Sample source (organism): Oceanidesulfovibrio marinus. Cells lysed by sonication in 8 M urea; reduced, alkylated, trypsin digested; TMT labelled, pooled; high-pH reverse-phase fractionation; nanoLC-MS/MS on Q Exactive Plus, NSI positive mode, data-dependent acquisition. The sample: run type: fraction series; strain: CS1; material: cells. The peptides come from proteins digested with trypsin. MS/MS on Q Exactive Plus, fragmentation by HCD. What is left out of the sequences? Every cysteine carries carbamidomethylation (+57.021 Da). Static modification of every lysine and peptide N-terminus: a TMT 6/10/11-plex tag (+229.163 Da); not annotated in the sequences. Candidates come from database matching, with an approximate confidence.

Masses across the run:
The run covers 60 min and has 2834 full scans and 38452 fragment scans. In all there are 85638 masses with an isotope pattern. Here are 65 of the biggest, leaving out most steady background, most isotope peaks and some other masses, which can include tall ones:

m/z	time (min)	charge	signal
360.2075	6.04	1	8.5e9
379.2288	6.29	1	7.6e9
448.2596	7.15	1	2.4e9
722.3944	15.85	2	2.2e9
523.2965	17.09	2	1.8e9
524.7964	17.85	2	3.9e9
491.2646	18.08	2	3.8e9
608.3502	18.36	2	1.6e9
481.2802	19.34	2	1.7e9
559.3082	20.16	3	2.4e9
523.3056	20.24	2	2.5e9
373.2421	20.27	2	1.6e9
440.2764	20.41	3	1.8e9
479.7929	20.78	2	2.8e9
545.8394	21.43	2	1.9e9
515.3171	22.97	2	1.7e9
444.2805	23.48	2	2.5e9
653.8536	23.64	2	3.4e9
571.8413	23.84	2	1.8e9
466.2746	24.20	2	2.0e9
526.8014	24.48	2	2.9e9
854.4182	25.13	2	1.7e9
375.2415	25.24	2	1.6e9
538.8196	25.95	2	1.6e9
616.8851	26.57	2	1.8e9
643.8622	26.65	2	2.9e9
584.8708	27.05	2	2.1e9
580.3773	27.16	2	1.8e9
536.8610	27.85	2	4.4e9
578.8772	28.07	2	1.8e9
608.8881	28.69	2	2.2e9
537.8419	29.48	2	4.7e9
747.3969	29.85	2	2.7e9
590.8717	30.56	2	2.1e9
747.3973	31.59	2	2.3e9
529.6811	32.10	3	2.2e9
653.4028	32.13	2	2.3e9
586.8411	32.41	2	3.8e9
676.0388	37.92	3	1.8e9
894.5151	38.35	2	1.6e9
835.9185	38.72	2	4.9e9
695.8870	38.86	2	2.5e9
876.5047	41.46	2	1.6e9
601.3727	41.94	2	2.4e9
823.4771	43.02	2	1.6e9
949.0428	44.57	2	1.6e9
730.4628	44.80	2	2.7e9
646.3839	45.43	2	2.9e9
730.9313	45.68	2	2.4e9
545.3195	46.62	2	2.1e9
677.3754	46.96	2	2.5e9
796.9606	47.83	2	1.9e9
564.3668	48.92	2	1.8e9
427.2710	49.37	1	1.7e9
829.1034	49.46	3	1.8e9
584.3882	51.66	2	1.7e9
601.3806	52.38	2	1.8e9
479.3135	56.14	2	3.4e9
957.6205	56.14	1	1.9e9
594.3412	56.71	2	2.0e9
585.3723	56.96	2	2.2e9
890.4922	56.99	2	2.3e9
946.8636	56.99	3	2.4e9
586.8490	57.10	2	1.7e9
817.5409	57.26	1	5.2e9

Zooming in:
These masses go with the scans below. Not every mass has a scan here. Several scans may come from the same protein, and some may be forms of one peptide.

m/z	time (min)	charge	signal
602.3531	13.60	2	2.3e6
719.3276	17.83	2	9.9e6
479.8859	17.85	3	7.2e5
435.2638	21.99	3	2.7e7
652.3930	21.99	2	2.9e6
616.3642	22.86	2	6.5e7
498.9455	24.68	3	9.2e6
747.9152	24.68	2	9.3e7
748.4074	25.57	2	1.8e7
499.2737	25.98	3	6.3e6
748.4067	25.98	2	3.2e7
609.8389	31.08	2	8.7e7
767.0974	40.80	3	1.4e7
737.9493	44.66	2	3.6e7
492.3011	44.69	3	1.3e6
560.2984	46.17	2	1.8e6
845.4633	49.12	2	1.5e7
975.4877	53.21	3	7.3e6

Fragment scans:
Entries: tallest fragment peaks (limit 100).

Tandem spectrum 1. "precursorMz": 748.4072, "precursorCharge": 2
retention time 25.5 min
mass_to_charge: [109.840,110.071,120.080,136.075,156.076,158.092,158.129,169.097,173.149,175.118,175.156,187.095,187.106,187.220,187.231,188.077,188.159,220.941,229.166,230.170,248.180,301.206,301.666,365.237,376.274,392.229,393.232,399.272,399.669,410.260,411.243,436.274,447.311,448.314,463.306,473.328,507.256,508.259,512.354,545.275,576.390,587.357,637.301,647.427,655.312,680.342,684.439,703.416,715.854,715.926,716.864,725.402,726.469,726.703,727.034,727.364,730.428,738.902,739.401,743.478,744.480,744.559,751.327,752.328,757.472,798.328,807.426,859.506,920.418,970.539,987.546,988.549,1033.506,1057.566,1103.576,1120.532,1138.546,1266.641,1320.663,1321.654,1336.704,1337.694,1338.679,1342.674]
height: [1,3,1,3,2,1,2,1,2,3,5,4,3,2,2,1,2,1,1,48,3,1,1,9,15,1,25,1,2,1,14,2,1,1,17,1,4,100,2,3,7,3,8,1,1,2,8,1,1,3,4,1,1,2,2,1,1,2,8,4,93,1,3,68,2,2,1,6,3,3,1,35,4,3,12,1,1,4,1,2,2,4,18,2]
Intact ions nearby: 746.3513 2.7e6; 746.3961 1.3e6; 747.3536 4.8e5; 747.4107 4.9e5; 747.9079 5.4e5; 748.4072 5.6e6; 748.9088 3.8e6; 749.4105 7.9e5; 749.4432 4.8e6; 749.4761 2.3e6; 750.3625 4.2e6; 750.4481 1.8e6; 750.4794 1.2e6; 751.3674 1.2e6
Leading candidate: YN[+0.9840]EDPALSK
Chance of being right: 99%
From: Uncharacterized protein (DQK91_14095, A0A6P1ZE46)
Assigned peaks: 376.274 y1 +K; 463.306 y2 +S; 576.390 y3 +L; 647.427 y4 +A; 744.480 y5 +P; 859.506 y6 +D; 988.549 y7 +E; 1103.576 y8 +N[+0.9840]; 393.232 b1 +Y; 508.259 b2 +N[+0.9840]; 637.301 b3 +E; 752.328 b4 +D; 920.418 b6 +PA; 1033.506 b7 +L; 1120.532 b8 +S; 726.469 y5-H2O; 970.539 y7-H2O; 365.237 a1; 739.401 precursor-H2O++; 169.097 internal-PA; 136.075 imm Y; 230.170 whole tag

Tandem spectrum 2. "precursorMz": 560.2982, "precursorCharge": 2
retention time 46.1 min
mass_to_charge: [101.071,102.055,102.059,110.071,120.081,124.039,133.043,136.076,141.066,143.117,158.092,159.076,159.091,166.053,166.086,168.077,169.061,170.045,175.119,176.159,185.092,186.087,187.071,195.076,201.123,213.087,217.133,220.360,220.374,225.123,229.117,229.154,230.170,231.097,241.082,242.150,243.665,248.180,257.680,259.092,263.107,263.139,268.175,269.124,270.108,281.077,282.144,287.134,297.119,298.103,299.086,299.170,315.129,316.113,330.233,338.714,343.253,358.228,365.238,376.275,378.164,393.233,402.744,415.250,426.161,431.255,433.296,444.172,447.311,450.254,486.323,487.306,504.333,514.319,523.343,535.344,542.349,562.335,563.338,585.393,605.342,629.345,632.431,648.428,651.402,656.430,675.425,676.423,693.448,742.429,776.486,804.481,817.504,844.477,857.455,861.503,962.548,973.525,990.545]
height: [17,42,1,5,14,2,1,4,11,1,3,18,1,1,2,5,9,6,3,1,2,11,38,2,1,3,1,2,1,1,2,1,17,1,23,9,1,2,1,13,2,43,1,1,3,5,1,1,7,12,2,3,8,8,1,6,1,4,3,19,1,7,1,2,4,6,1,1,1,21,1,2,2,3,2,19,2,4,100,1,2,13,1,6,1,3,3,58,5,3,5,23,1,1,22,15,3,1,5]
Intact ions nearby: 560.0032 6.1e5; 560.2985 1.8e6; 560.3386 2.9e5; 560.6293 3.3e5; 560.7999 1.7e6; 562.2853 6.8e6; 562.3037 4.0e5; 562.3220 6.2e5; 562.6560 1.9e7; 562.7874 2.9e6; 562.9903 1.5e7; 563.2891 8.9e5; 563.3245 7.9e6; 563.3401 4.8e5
Leading candidate: QGVDLDPF
Chance of being right: 80%
From: Pirin family protein (E8L03_03570, A0ABX6NBT6), if the peptide is right
Assigned peaks: 166.086 y1 +F; 263.139 y2 +P; 378.164 y3 +D; 358.228 b1 +Q; 415.250 b2 +G; 514.319 b3 +V; 629.345 b4 +D; 742.429 b5 +L; 857.455 b6 +D; 330.233 a1; 486.323 a3; 101.071 imm Q; 120.081 imm F; 230.170 whole tag

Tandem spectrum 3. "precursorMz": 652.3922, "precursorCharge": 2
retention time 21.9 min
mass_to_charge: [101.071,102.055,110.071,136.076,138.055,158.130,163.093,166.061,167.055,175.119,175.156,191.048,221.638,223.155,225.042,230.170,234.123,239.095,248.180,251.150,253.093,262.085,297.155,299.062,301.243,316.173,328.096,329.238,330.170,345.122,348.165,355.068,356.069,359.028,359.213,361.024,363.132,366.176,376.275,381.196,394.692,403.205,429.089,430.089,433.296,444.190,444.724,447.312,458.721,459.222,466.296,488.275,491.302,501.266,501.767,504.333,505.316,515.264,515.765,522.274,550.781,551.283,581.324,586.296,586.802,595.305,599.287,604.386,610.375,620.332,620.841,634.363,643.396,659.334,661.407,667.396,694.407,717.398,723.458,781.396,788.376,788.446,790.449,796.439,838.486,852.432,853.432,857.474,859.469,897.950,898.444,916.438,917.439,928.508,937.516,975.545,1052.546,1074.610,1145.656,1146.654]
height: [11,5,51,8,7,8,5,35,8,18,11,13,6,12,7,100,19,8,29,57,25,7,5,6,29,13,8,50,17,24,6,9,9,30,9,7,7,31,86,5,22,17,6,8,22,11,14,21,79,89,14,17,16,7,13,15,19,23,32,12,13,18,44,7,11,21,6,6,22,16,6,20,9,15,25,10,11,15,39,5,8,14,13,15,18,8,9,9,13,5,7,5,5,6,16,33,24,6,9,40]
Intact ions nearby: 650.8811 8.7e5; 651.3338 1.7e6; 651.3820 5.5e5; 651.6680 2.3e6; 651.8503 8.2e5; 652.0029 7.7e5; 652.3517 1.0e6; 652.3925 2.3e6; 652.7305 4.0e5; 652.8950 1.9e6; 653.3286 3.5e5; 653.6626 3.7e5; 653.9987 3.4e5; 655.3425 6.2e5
Leading candidate: VHDLYAK
Chance of being right: 99%
From: Uncharacterized protein (DQK91_14095, A0A6P1ZE46)
Assigned peaks: 376.275 y1 +K; 447.312 y2 +A; 610.375 y3 +Y; 723.458 y4 +L; 838.486 y5 +D; 975.545 y6 +H; 488.275 y6++; 329.238 b1 +V; 466.296 b2 +H; 581.324 b3 +D; 694.407 b4 +L; 857.474 b5 +Y; 928.508 b6 +A; 301.243 a1; 366.176 internal-HDL; 110.071 imm H; 136.076 imm Y; 230.170 whole tag
Probable second peptide in the scan: EYHEQLAAM[+15.9949]EEK (3+, m/z 651.33): 505.316 y2; 522.274 b2; 634.363 y3; 659.334 b3; 781.396 y4; 788.376 b4; 852.432 y5; 916.438 b5

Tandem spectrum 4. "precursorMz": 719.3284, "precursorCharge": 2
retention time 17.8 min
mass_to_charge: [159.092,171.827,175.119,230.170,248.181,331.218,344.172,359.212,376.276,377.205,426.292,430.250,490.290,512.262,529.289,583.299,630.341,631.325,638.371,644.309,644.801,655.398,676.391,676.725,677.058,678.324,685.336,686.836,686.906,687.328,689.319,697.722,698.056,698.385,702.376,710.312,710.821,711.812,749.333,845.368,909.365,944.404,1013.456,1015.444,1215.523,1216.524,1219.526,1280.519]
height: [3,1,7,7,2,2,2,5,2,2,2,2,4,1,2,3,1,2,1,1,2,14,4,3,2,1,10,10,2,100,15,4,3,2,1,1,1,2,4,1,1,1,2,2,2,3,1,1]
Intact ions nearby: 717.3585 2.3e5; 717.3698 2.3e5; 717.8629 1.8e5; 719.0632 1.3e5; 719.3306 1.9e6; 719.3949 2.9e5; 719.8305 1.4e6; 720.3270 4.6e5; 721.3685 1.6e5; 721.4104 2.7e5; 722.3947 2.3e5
Leading candidate: EAGM[+15.9949]DCPAWR
Chance of being right: 99%
From: Lipoprotein (E8L03_02075, A0ABX6NB20)
Assigned peaks: 175.119 y1 +R; 529.289 y4 +PAW; 689.319 y5 +C; 359.212 b1 +E; 430.250 b2 +A; 749.333 b5 +GM[+15.9949]D; 909.365 b6 +C; 344.172 y2-NH3; 512.262 y4-NH3; 944.404 y8-CH4SO; 1015.444 y9-CH4SO; 685.336 b5-CH4SO; 845.368 b6-CH4SO; 1013.456 b8-CH4SO; 331.218 a1; 687.328 precursor-CH4SO++; 159.092 imm W; 230.170 whole tag

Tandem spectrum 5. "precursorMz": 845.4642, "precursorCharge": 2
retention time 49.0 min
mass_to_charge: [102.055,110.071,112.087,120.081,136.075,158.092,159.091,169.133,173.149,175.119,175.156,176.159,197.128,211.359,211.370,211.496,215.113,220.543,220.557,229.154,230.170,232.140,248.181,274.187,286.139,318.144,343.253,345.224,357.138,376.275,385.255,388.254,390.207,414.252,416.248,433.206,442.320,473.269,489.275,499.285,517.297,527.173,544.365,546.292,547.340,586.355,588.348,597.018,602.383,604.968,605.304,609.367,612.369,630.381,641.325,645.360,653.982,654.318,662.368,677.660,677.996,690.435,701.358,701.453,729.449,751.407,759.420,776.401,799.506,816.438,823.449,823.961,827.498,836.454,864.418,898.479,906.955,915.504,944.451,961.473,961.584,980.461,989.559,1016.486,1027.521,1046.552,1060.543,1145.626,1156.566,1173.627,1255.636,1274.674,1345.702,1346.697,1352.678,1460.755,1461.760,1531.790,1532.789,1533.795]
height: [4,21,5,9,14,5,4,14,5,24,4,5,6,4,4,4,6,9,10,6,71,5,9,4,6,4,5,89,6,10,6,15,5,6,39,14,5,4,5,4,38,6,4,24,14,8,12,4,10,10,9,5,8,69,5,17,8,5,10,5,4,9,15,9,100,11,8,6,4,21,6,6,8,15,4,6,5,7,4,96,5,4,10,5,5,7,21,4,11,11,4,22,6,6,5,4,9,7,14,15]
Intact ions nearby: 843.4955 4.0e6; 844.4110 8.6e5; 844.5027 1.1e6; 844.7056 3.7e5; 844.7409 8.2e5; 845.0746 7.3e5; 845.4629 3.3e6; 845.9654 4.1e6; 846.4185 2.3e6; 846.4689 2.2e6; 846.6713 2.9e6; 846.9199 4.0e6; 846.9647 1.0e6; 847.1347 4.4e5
Leading candidate: WTLVPYPSGDLGR
Chance of being right: 99%
From: AlgX/AlgJ SGNH hydrolase-like domain-containing protein (E8L03_18115, A0ABX6NM70)
Assigned peaks: 175.119 y1 +R; 232.140 y2 +G; 345.224 y3 +L; 701.358 y7; 864.418 y8 +Y; 961.473 y9 +P; 1060.543 y10 +V; 1173.627 y11 +L; 1274.674 y12 +T; 416.248 b1 +W; 517.297 b2 +T; 630.381 b3 +L; 729.449 b4 +V; 989.559 b6 +PY; 1345.702 b10; 158.092 y1-NH3; 215.113 y2-NH3; 944.451 y9-NH3; 499.285 b2-H2O; 612.369 b3-H2O; 388.254 a1; 602.383 a3; 701.453 a4; 836.454 precursor-H2O++; 169.133 internal-VP-CO; 197.128 internal-VP; 286.139 internal-GDL; 357.138 internal-PSGD; 112.087 imm R-NH3; 136.075 imm Y; 159.091 imm W; 230.170 whole tag; 1346.697 b10 isotope
Probable second peptide in the scan: LVFTHPFEAGHTM[+15.9949]DMAPVEEFYVVSQR (4+, m/z 846.42): 390.207 y3; 442.320 b2; 489.275 y4; 588.348 y5; 690.435 b4; 751.407 y6; 827.498 b5; 898.479 y7; 1027.521 y8; 1156.566 y9; 1255.636 y10; 1352.678 y11

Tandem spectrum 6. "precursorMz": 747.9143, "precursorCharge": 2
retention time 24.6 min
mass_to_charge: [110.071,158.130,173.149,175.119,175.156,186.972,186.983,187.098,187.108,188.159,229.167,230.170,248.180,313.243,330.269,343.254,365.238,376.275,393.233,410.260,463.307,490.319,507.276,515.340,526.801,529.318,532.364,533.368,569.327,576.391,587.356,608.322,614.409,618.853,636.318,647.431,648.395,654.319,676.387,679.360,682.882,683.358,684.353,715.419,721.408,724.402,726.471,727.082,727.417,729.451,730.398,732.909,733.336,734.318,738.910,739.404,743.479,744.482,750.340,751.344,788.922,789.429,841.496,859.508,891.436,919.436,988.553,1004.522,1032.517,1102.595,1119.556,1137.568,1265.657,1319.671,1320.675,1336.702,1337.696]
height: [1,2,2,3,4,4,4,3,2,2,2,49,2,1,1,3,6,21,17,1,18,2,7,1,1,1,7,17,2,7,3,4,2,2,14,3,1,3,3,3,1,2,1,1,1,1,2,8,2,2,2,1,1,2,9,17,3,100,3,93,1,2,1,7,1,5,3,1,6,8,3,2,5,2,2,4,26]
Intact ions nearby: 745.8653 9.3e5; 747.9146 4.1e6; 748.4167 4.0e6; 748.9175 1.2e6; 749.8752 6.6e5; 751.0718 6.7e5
Against scan 1, the neutral mass is about 0.99 Da lighter. The peaks in common include scan 1's b1, y1, y2, y3, y4, y5, y6 and y7. Shifted by that mass: that scan's b2 to 507.276, b3 to 636.318, b4 to 751.344, b6 to 919.436, b7 to 1032.517.
Leading candidate: YNEDPALSK
Chance of being right: 99%
From: Uncharacterized protein (DQK91_14095, A0A6P1ZE46)
Assigned peaks: 376.275 y1 +K; 463.307 y2 +S; 576.391 y3 +L; 647.431 y4 +A; 744.482 y5 +P; 859.508 y6 +D; 988.553 y7 +E; 1102.595 y8 +N; 393.233 b1 +Y; 507.276 b2 +N; 636.318 b3 +E; 751.344 b4 +D; 919.436 b6 +PA; 1032.517 b7 +L; 1119.556 b8 +S; 726.471 y5-H2O; 841.496 y6-H2O; 733.336 b4-H2O; 734.318 b4-NH3; 365.238 a1; 608.322 a3; 891.436 a6; 1004.522 a7; 738.910 precursor-H2O++; 739.404 precursor-NH3++; 230.170 whole tag

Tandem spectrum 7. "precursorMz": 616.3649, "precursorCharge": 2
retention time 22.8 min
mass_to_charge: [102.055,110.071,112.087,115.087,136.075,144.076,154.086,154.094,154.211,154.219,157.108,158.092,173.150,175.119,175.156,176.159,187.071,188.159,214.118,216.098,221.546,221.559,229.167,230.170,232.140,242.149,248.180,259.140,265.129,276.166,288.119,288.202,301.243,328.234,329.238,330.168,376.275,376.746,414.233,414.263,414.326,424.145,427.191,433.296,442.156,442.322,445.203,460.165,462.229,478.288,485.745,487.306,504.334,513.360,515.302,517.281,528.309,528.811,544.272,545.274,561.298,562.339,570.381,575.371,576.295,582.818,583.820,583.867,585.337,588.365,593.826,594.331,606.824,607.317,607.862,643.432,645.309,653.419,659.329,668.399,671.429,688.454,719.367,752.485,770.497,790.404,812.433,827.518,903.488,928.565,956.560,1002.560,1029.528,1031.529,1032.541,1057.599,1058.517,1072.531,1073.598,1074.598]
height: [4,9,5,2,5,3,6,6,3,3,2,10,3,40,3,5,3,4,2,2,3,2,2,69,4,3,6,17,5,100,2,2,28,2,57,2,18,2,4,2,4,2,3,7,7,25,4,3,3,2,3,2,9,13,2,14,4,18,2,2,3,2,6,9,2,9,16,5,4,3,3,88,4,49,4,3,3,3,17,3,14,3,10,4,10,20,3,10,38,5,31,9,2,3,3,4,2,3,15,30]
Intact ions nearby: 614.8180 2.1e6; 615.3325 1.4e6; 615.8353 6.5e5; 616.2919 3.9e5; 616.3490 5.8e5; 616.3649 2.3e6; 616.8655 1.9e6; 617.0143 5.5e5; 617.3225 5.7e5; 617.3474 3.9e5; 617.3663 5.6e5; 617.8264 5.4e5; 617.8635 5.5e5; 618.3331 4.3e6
Leading candidate: VIAGTVGETR
Chance of being right: 99%
From: Pirin family protein (E8L03_03570, A0ABX6NBT6)
Assigned peaks: 175.119 y1 +R; 276.166 y2 +T; 462.229 y4 +GE; 561.298 y5 +V; 719.367 y7 +GT; 790.404 y8 +A; 903.488 y9 +I; 329.238 b1 +V; 442.322 b2 +I; 513.360 b3 +A; 570.381 b4 +G; 671.429 b5 +T; 770.497 b6 +V; 827.518 b7 +G; 956.560 b8 +E; 1057.599 b9 +T; 157.108 y1-H2O; 158.092 y1-NH3; 259.140 y2-NH3; 445.203 y4-NH3; 544.272 y5-NH3; 653.419 b5-H2O; 752.485 b6-H2O; 301.243 a1; 414.326 a2; 643.432 a5; 928.565 a8; 187.071 internal-GE; 242.149 internal-IAG; 288.119 internal-GET; 102.055 imm E; 112.087 imm R-NH3; 230.170 whole tag

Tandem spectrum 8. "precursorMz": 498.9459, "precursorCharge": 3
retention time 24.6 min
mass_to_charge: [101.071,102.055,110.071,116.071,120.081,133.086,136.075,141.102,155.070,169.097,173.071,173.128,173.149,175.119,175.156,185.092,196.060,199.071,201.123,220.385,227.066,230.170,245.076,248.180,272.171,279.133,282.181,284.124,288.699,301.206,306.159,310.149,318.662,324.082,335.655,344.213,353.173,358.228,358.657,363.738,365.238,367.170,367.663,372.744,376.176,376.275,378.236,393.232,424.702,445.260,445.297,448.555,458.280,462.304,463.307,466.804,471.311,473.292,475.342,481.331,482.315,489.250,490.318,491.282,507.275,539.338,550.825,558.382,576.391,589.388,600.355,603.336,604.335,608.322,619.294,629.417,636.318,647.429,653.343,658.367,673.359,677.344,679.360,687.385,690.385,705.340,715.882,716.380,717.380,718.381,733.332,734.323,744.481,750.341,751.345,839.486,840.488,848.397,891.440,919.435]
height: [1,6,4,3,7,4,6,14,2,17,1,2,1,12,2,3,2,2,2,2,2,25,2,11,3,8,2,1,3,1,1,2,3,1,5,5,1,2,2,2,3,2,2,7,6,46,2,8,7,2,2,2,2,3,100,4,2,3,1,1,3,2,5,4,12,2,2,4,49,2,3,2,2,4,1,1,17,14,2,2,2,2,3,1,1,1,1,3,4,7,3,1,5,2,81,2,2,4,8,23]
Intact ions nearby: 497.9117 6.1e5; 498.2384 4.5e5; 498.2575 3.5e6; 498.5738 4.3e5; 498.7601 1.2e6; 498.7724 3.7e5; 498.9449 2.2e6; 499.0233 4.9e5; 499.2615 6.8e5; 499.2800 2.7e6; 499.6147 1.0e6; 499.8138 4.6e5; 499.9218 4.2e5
Same neutral mass as scan 6, in a different charge state and at about the same time. Recurring here: scan 6's b3, b4, b6, y1, y2, y3, y4 and y5.
Leading candidate: YNEDPALSK
Chance of being right: 99%
From: Uncharacterized protein (DQK91_14095, A0A6P1ZE46)
Assigned peaks: 376.275 y1 +K; 463.307 y2 +S; 576.391 y3 +L; 288.699 y3++; 647.429 y4 +A; 744.481 y5 +P; 372.744 y5++; 393.232 b1 +Y; 507.275 b2 +N; 636.318 b3 +E; 751.345 b4 +D; 848.397 b5 +P; 919.435 b6 +A; 445.297 y2-H2O; 558.382 y3-H2O; 629.417 y4-H2O; 363.738 y5-H2O++; 619.294 b3-NH3; 733.332 b4-H2O; 734.323 b4-NH3; 365.238 a1; 608.322 a3; 891.440 a6; 141.102 internal-PA-CO; 169.097 internal-PA; 173.128 internal-LS-CO; 201.123 internal-LS; 227.066 internal-ED-H2O; 245.076 internal-ED; 282.181 internal-PAL; 284.124 internal-DPA; 102.055 imm E; 136.075 imm Y; 230.170 whole tag

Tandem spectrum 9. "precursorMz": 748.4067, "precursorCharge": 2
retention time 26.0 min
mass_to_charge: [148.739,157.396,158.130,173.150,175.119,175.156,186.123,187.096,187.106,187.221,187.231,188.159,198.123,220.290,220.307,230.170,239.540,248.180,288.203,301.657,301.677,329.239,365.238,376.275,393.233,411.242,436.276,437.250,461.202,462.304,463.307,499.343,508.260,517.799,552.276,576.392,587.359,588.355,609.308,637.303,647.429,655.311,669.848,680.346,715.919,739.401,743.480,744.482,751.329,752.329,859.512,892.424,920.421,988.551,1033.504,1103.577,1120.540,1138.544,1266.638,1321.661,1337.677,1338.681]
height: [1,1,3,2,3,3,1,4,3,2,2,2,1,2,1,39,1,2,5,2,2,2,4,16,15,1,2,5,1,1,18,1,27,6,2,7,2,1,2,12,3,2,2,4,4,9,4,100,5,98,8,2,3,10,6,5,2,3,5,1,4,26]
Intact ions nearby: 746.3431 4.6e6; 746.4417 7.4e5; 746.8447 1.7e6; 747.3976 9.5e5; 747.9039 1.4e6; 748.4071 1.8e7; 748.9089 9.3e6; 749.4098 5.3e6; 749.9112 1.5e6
The same precursor as scan 1. Recurring here: that scan's y1, y2, y3, y4, y5, y6, y7 and y8.
Leading candidate: YN[+0.9840]EDPALSK
Chance of being right: 99%
From: Uncharacterized protein (DQK91_14095, A0A6P1ZE46)
Assigned peaks: 376.275 y1 +K; 463.307 y2 +S; 576.392 y3 +L; 647.429 y4 +A; 744.482 y5 +P; 859.512 y6 +D; 988.551 y7 +E; 1103.577 y8 +N[+0.9840]; 393.233 b1 +Y; 508.260 b2 +N[+0.9840]; 637.303 b3 +E; 752.329 b4 +D; 920.421 b6 +PA; 1033.504 b7 +L; 1120.540 b8 +S; 365.238 a1; 609.308 a3; 892.424 a6; 739.401 precursor-H2O++; 230.170 whole tag

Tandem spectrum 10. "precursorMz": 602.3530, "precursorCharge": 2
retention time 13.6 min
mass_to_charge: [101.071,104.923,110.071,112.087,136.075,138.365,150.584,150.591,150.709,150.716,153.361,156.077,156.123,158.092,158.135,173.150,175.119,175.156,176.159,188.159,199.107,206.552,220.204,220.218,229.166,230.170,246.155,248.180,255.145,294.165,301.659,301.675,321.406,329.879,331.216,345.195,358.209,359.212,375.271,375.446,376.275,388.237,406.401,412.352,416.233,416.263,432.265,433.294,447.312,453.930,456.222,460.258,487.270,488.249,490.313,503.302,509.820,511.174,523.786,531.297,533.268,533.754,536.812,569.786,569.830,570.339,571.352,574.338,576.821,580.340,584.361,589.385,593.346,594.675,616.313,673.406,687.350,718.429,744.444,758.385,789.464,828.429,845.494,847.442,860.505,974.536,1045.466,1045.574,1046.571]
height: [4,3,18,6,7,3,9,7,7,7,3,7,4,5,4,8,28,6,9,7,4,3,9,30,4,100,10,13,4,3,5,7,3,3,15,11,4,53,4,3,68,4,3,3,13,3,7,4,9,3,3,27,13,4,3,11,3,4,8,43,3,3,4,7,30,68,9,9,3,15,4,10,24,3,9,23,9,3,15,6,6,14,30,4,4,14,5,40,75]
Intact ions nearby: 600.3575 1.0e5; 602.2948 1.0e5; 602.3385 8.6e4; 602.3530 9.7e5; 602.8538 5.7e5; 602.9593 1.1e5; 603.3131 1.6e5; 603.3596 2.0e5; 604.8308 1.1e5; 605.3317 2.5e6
Leading candidate: ETAAPEK
Chance of being right: 25%
From: Lipoprotein (E8L03_02075, A0ABX6NB20), if the peptide is right
Assigned peaks: 376.275 y1 +K; 673.406 y4 +APE; 744.444 y5 +A; 845.494 y6 +T; 359.212 b1 +E; 460.258 b2 +T; 531.297 b3 +A; 828.429 b6 +APE; 584.361 y3-H2O; 331.216 a1; 432.265 a2; 503.302 a3; 593.346 precursor-H2O++; 230.170 whole tag

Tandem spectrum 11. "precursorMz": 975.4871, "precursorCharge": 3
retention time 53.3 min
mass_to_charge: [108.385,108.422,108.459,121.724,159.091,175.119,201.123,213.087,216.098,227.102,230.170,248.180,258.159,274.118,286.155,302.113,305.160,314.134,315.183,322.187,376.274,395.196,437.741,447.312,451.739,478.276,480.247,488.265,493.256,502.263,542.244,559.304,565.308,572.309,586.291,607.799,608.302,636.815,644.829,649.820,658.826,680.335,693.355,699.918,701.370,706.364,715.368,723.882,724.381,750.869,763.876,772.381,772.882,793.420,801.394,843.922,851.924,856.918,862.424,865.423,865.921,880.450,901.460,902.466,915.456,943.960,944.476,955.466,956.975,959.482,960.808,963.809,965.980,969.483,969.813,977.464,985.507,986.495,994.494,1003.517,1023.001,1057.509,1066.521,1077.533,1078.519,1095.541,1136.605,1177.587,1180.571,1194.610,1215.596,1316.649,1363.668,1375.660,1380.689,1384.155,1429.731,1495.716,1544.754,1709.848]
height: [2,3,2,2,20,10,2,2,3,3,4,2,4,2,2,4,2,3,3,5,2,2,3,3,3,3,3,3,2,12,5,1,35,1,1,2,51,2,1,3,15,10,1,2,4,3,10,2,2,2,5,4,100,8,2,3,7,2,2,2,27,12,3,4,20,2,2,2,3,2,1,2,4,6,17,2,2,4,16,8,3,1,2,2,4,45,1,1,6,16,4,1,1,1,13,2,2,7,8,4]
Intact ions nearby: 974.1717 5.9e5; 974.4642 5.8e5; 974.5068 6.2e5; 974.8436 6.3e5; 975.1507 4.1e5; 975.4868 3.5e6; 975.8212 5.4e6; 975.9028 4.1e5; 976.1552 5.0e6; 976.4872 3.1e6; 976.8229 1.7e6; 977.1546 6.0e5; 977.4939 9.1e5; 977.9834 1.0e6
Leading candidate: NRECLTPDTLDWVTNSLDSGVFR
Chance of being right: 99%
From: Lipoprotein (E8L03_02075, A0ABX6NB20)
Assigned peaks: 175.119 y1 +R; 322.187 y2 +F; 478.276 y4 +GV; 565.308 y5 +S; 680.335 y6 +D; 793.420 y7 +L; 880.450 y8 +S; 994.494 y9 +N; 1095.541 y10 +T; 1194.610 y11 +V; 1380.689 y12 +W; 1495.716 y13 +D; 1709.848 y15 +TL; 315.183 b3++ +NRE; 395.196 b4++ +C; 902.466 b5 +L; 451.739 b5++; 1003.517 b6 +T; 502.263 b6++; 1215.596 b8 +PD; 608.302 b8++; 1316.649 b9 +T; 658.826 b9++; 1429.731 b10 +L; 715.368 b10++; 1544.754 b11 +D; 772.882 b11++; 865.921 b12++ +W; 915.456 b13++ +V; 965.980 b14++ +T; 1023.001 b15++ +N; 1066.521 b16++ +S; 1180.571 b18++ +LD; 1375.660 b22++; 305.160 y2-NH3; 977.464 y9-NH3; 1077.533 y10-H2O; 1078.519 y10-NH3; 1177.587 y11-NH3; 1363.668 y12-NH3; 985.507 b6-H2O; 986.495 b6-NH3; 493.256 b6-H2O++; 649.820 b9-H2O++; 706.364 b10-H2O++; 763.876 b11-H2O++; 856.918 b12-H2O++; 956.975 b14-H2O++; 1057.509 b16-H2O++; 969.483 precursor-H2O+++; 969.813 precursor-NH3+++; 201.123 internal-VT; 213.087 internal-PD; 216.098 internal-TN; 258.159 internal-WV-CO; 274.118 internal-DW-CO; 286.155 internal-WV; 302.113 internal-DW; 314.134 internal-TPD; 542.244 internal-PDTLD; 159.091 imm W; 230.170 whole tag

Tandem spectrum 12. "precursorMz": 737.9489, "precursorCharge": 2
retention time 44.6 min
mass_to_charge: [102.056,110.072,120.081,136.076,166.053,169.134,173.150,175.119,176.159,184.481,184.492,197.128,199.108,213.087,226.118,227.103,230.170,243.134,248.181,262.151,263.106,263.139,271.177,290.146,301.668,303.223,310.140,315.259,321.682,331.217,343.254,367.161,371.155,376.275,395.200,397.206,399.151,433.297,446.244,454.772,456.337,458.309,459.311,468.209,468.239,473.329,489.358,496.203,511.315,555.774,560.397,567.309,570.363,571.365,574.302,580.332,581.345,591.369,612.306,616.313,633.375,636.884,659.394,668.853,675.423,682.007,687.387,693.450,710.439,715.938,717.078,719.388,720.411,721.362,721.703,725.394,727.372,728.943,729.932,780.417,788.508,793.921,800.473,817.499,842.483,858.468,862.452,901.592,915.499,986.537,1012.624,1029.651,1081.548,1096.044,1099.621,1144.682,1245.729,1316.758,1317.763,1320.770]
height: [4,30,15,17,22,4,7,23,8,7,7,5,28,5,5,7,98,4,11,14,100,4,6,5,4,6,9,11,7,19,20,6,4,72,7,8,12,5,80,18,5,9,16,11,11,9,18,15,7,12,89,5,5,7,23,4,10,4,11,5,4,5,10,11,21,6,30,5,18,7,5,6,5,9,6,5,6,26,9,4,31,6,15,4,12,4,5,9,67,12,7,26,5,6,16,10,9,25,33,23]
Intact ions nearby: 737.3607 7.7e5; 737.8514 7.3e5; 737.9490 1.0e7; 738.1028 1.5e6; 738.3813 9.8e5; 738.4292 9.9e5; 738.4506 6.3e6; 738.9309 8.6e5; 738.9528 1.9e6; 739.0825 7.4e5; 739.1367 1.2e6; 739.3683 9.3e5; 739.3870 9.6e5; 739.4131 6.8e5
Leading candidate: TDQILDALK
Chance of being right: 99%
From: AlgX/AlgJ SGNH hydrolase-like domain-containing protein (E8L03_18115, A0ABX6NM70)
Assigned peaks: 376.275 y1 +K; 489.358 y2 +L; 560.397 y3 +A; 675.423 y4 +D; 788.508 y5 +L; 901.592 y6 +I; 1029.651 y7 +Q; 1144.682 y8 +D; 331.217 b1 +T; 446.244 b2 +D; 574.302 b3 +Q; 687.387 b4 +I; 800.473 b5 +L; 915.499 b6 +D; 986.537 b7 +A; 1099.621 b8 +L; 1012.624 y7-NH3; 303.223 a1; 659.394 a4; 728.943 precursor-H2O++; 230.170 whole tag

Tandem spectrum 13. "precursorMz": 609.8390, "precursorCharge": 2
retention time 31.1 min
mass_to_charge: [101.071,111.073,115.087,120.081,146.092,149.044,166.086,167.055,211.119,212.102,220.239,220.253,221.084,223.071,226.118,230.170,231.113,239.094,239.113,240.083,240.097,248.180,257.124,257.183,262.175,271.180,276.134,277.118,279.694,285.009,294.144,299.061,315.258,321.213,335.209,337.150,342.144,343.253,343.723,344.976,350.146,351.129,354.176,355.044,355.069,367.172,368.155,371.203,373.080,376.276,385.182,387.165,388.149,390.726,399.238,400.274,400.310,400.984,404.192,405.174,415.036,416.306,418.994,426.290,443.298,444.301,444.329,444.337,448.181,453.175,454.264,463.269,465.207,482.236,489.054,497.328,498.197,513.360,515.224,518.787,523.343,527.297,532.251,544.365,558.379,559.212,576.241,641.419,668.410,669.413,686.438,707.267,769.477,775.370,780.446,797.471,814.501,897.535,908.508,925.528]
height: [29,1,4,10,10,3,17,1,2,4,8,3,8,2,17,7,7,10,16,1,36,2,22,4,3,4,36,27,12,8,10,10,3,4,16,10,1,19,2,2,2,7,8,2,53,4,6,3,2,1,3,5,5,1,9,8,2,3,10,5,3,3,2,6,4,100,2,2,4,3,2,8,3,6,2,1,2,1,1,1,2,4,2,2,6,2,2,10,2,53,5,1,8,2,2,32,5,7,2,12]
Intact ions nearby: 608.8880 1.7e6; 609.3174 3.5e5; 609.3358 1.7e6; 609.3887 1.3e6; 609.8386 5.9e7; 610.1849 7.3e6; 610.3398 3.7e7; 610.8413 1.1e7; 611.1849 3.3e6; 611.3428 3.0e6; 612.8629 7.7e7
Leading candidate: LTPQQQQF
Chance of being right: 99%
From: Lipoprotein (E8L03_02075, A0ABX6NB20)
Assigned peaks: 166.086 y1 +F; 294.144 y2 +Q; 775.370 y6; 343.253 b1 +L; 444.301 b2 +T; 669.413 b4 +PQ; 797.471 b5 +Q; 925.528 b6 +Q; 276.134 y2-H2O; 277.118 y2-NH3; 404.192 y3-H2O; 405.174 y3-NH3; 532.251 y4-H2O; 426.290 b2-H2O; 523.343 b3-H2O; 780.446 b5-NH3; 908.508 b6-NH3; 315.258 a1; 416.306 a2; 513.360 a3; 641.419 a4; 769.477 a5; 897.535 a6; 354.176 internal-PQQ; 385.182 internal-QQQ; 482.236 internal-PQQQ; 101.071 imm Q; 120.081 imm F; 230.170 whole tag

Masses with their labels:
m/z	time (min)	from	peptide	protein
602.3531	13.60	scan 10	ETAAPEK (only a guess)	Lipoprotein (A0ABX6NB20), if the peptide is right
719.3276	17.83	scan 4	EAGM[+15.9949]DCPAWR	Lipoprotein (A0ABX6NB20)
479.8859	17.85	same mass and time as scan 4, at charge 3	EAGM[+15.9949]DCPAWR	Lipoprotein (A0ABX6NB20)
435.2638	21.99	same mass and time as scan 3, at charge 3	VHDLYAK	Uncharacterized protein (A0A6P1ZE46)
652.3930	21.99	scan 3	VHDLYAK	Uncharacterized protein (A0A6P1ZE46)
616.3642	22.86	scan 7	VIAGTVGETR	Pirin family protein (A0ABX6NBT6)
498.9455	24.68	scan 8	YNEDPALSK	Uncharacterized protein (A0A6P1ZE46)
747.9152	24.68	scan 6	YNEDPALSK	Uncharacterized protein (A0A6P1ZE46)
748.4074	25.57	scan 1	YN[+0.9840]EDPALSK	Uncharacterized protein (A0A6P1ZE46)
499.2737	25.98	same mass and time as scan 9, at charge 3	YN[+0.9840]EDPALSK	Uncharacterized protein (A0A6P1ZE46)
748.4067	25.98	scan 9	YN[+0.9840]EDPALSK	Uncharacterized protein (A0A6P1ZE46)
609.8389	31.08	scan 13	LTPQQQQF	Lipoprotein (A0ABX6NB20)
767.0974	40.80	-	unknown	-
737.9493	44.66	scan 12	TDQILDALK	AlgX/AlgJ SGNH hydrolase-like domain-containing protein (A0ABX6NM70)
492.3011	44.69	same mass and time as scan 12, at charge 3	TDQILDALK	AlgX/AlgJ SGNH hydrolase-like domain-containing protein (A0ABX6NM70)
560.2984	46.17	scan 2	QGVDLDPF (uncertain)	Pirin family protein (A0ABX6NBT6), if the peptide is right
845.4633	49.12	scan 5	WTLVPYPSGDLGR	AlgX/AlgJ SGNH hydrolase-like domain-containing protein (A0ABX6NM70)
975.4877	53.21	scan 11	NRECLTPDTLDWVTNSLDSGVFR	Lipoprotein (A0ABX6NB20)

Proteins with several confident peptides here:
- Scans 1, 3, 6, 8 and 9: 2 peptides of Uncharacterized protein (DQK91_14095, A0A6P1ZE46). These scans cover residues 67-75 and 84-90 of its 96 residues.
- Scans 4, 11 and 13: 3 peptides of Lipoprotein (E8L03_02075, A0ABX6NB20). These scans cover residues 169-191, 253-262 and 268-275 of its 291 residues. Scan 10 may belong here too.
- Scans 5 and 12: 2 peptides of AlgX/AlgJ SGNH hydrolase-like domain-containing protein (E8L03_18115, A0ABX6NM70). These scans cover residues 193-201 and 266-278 of its 379 residues.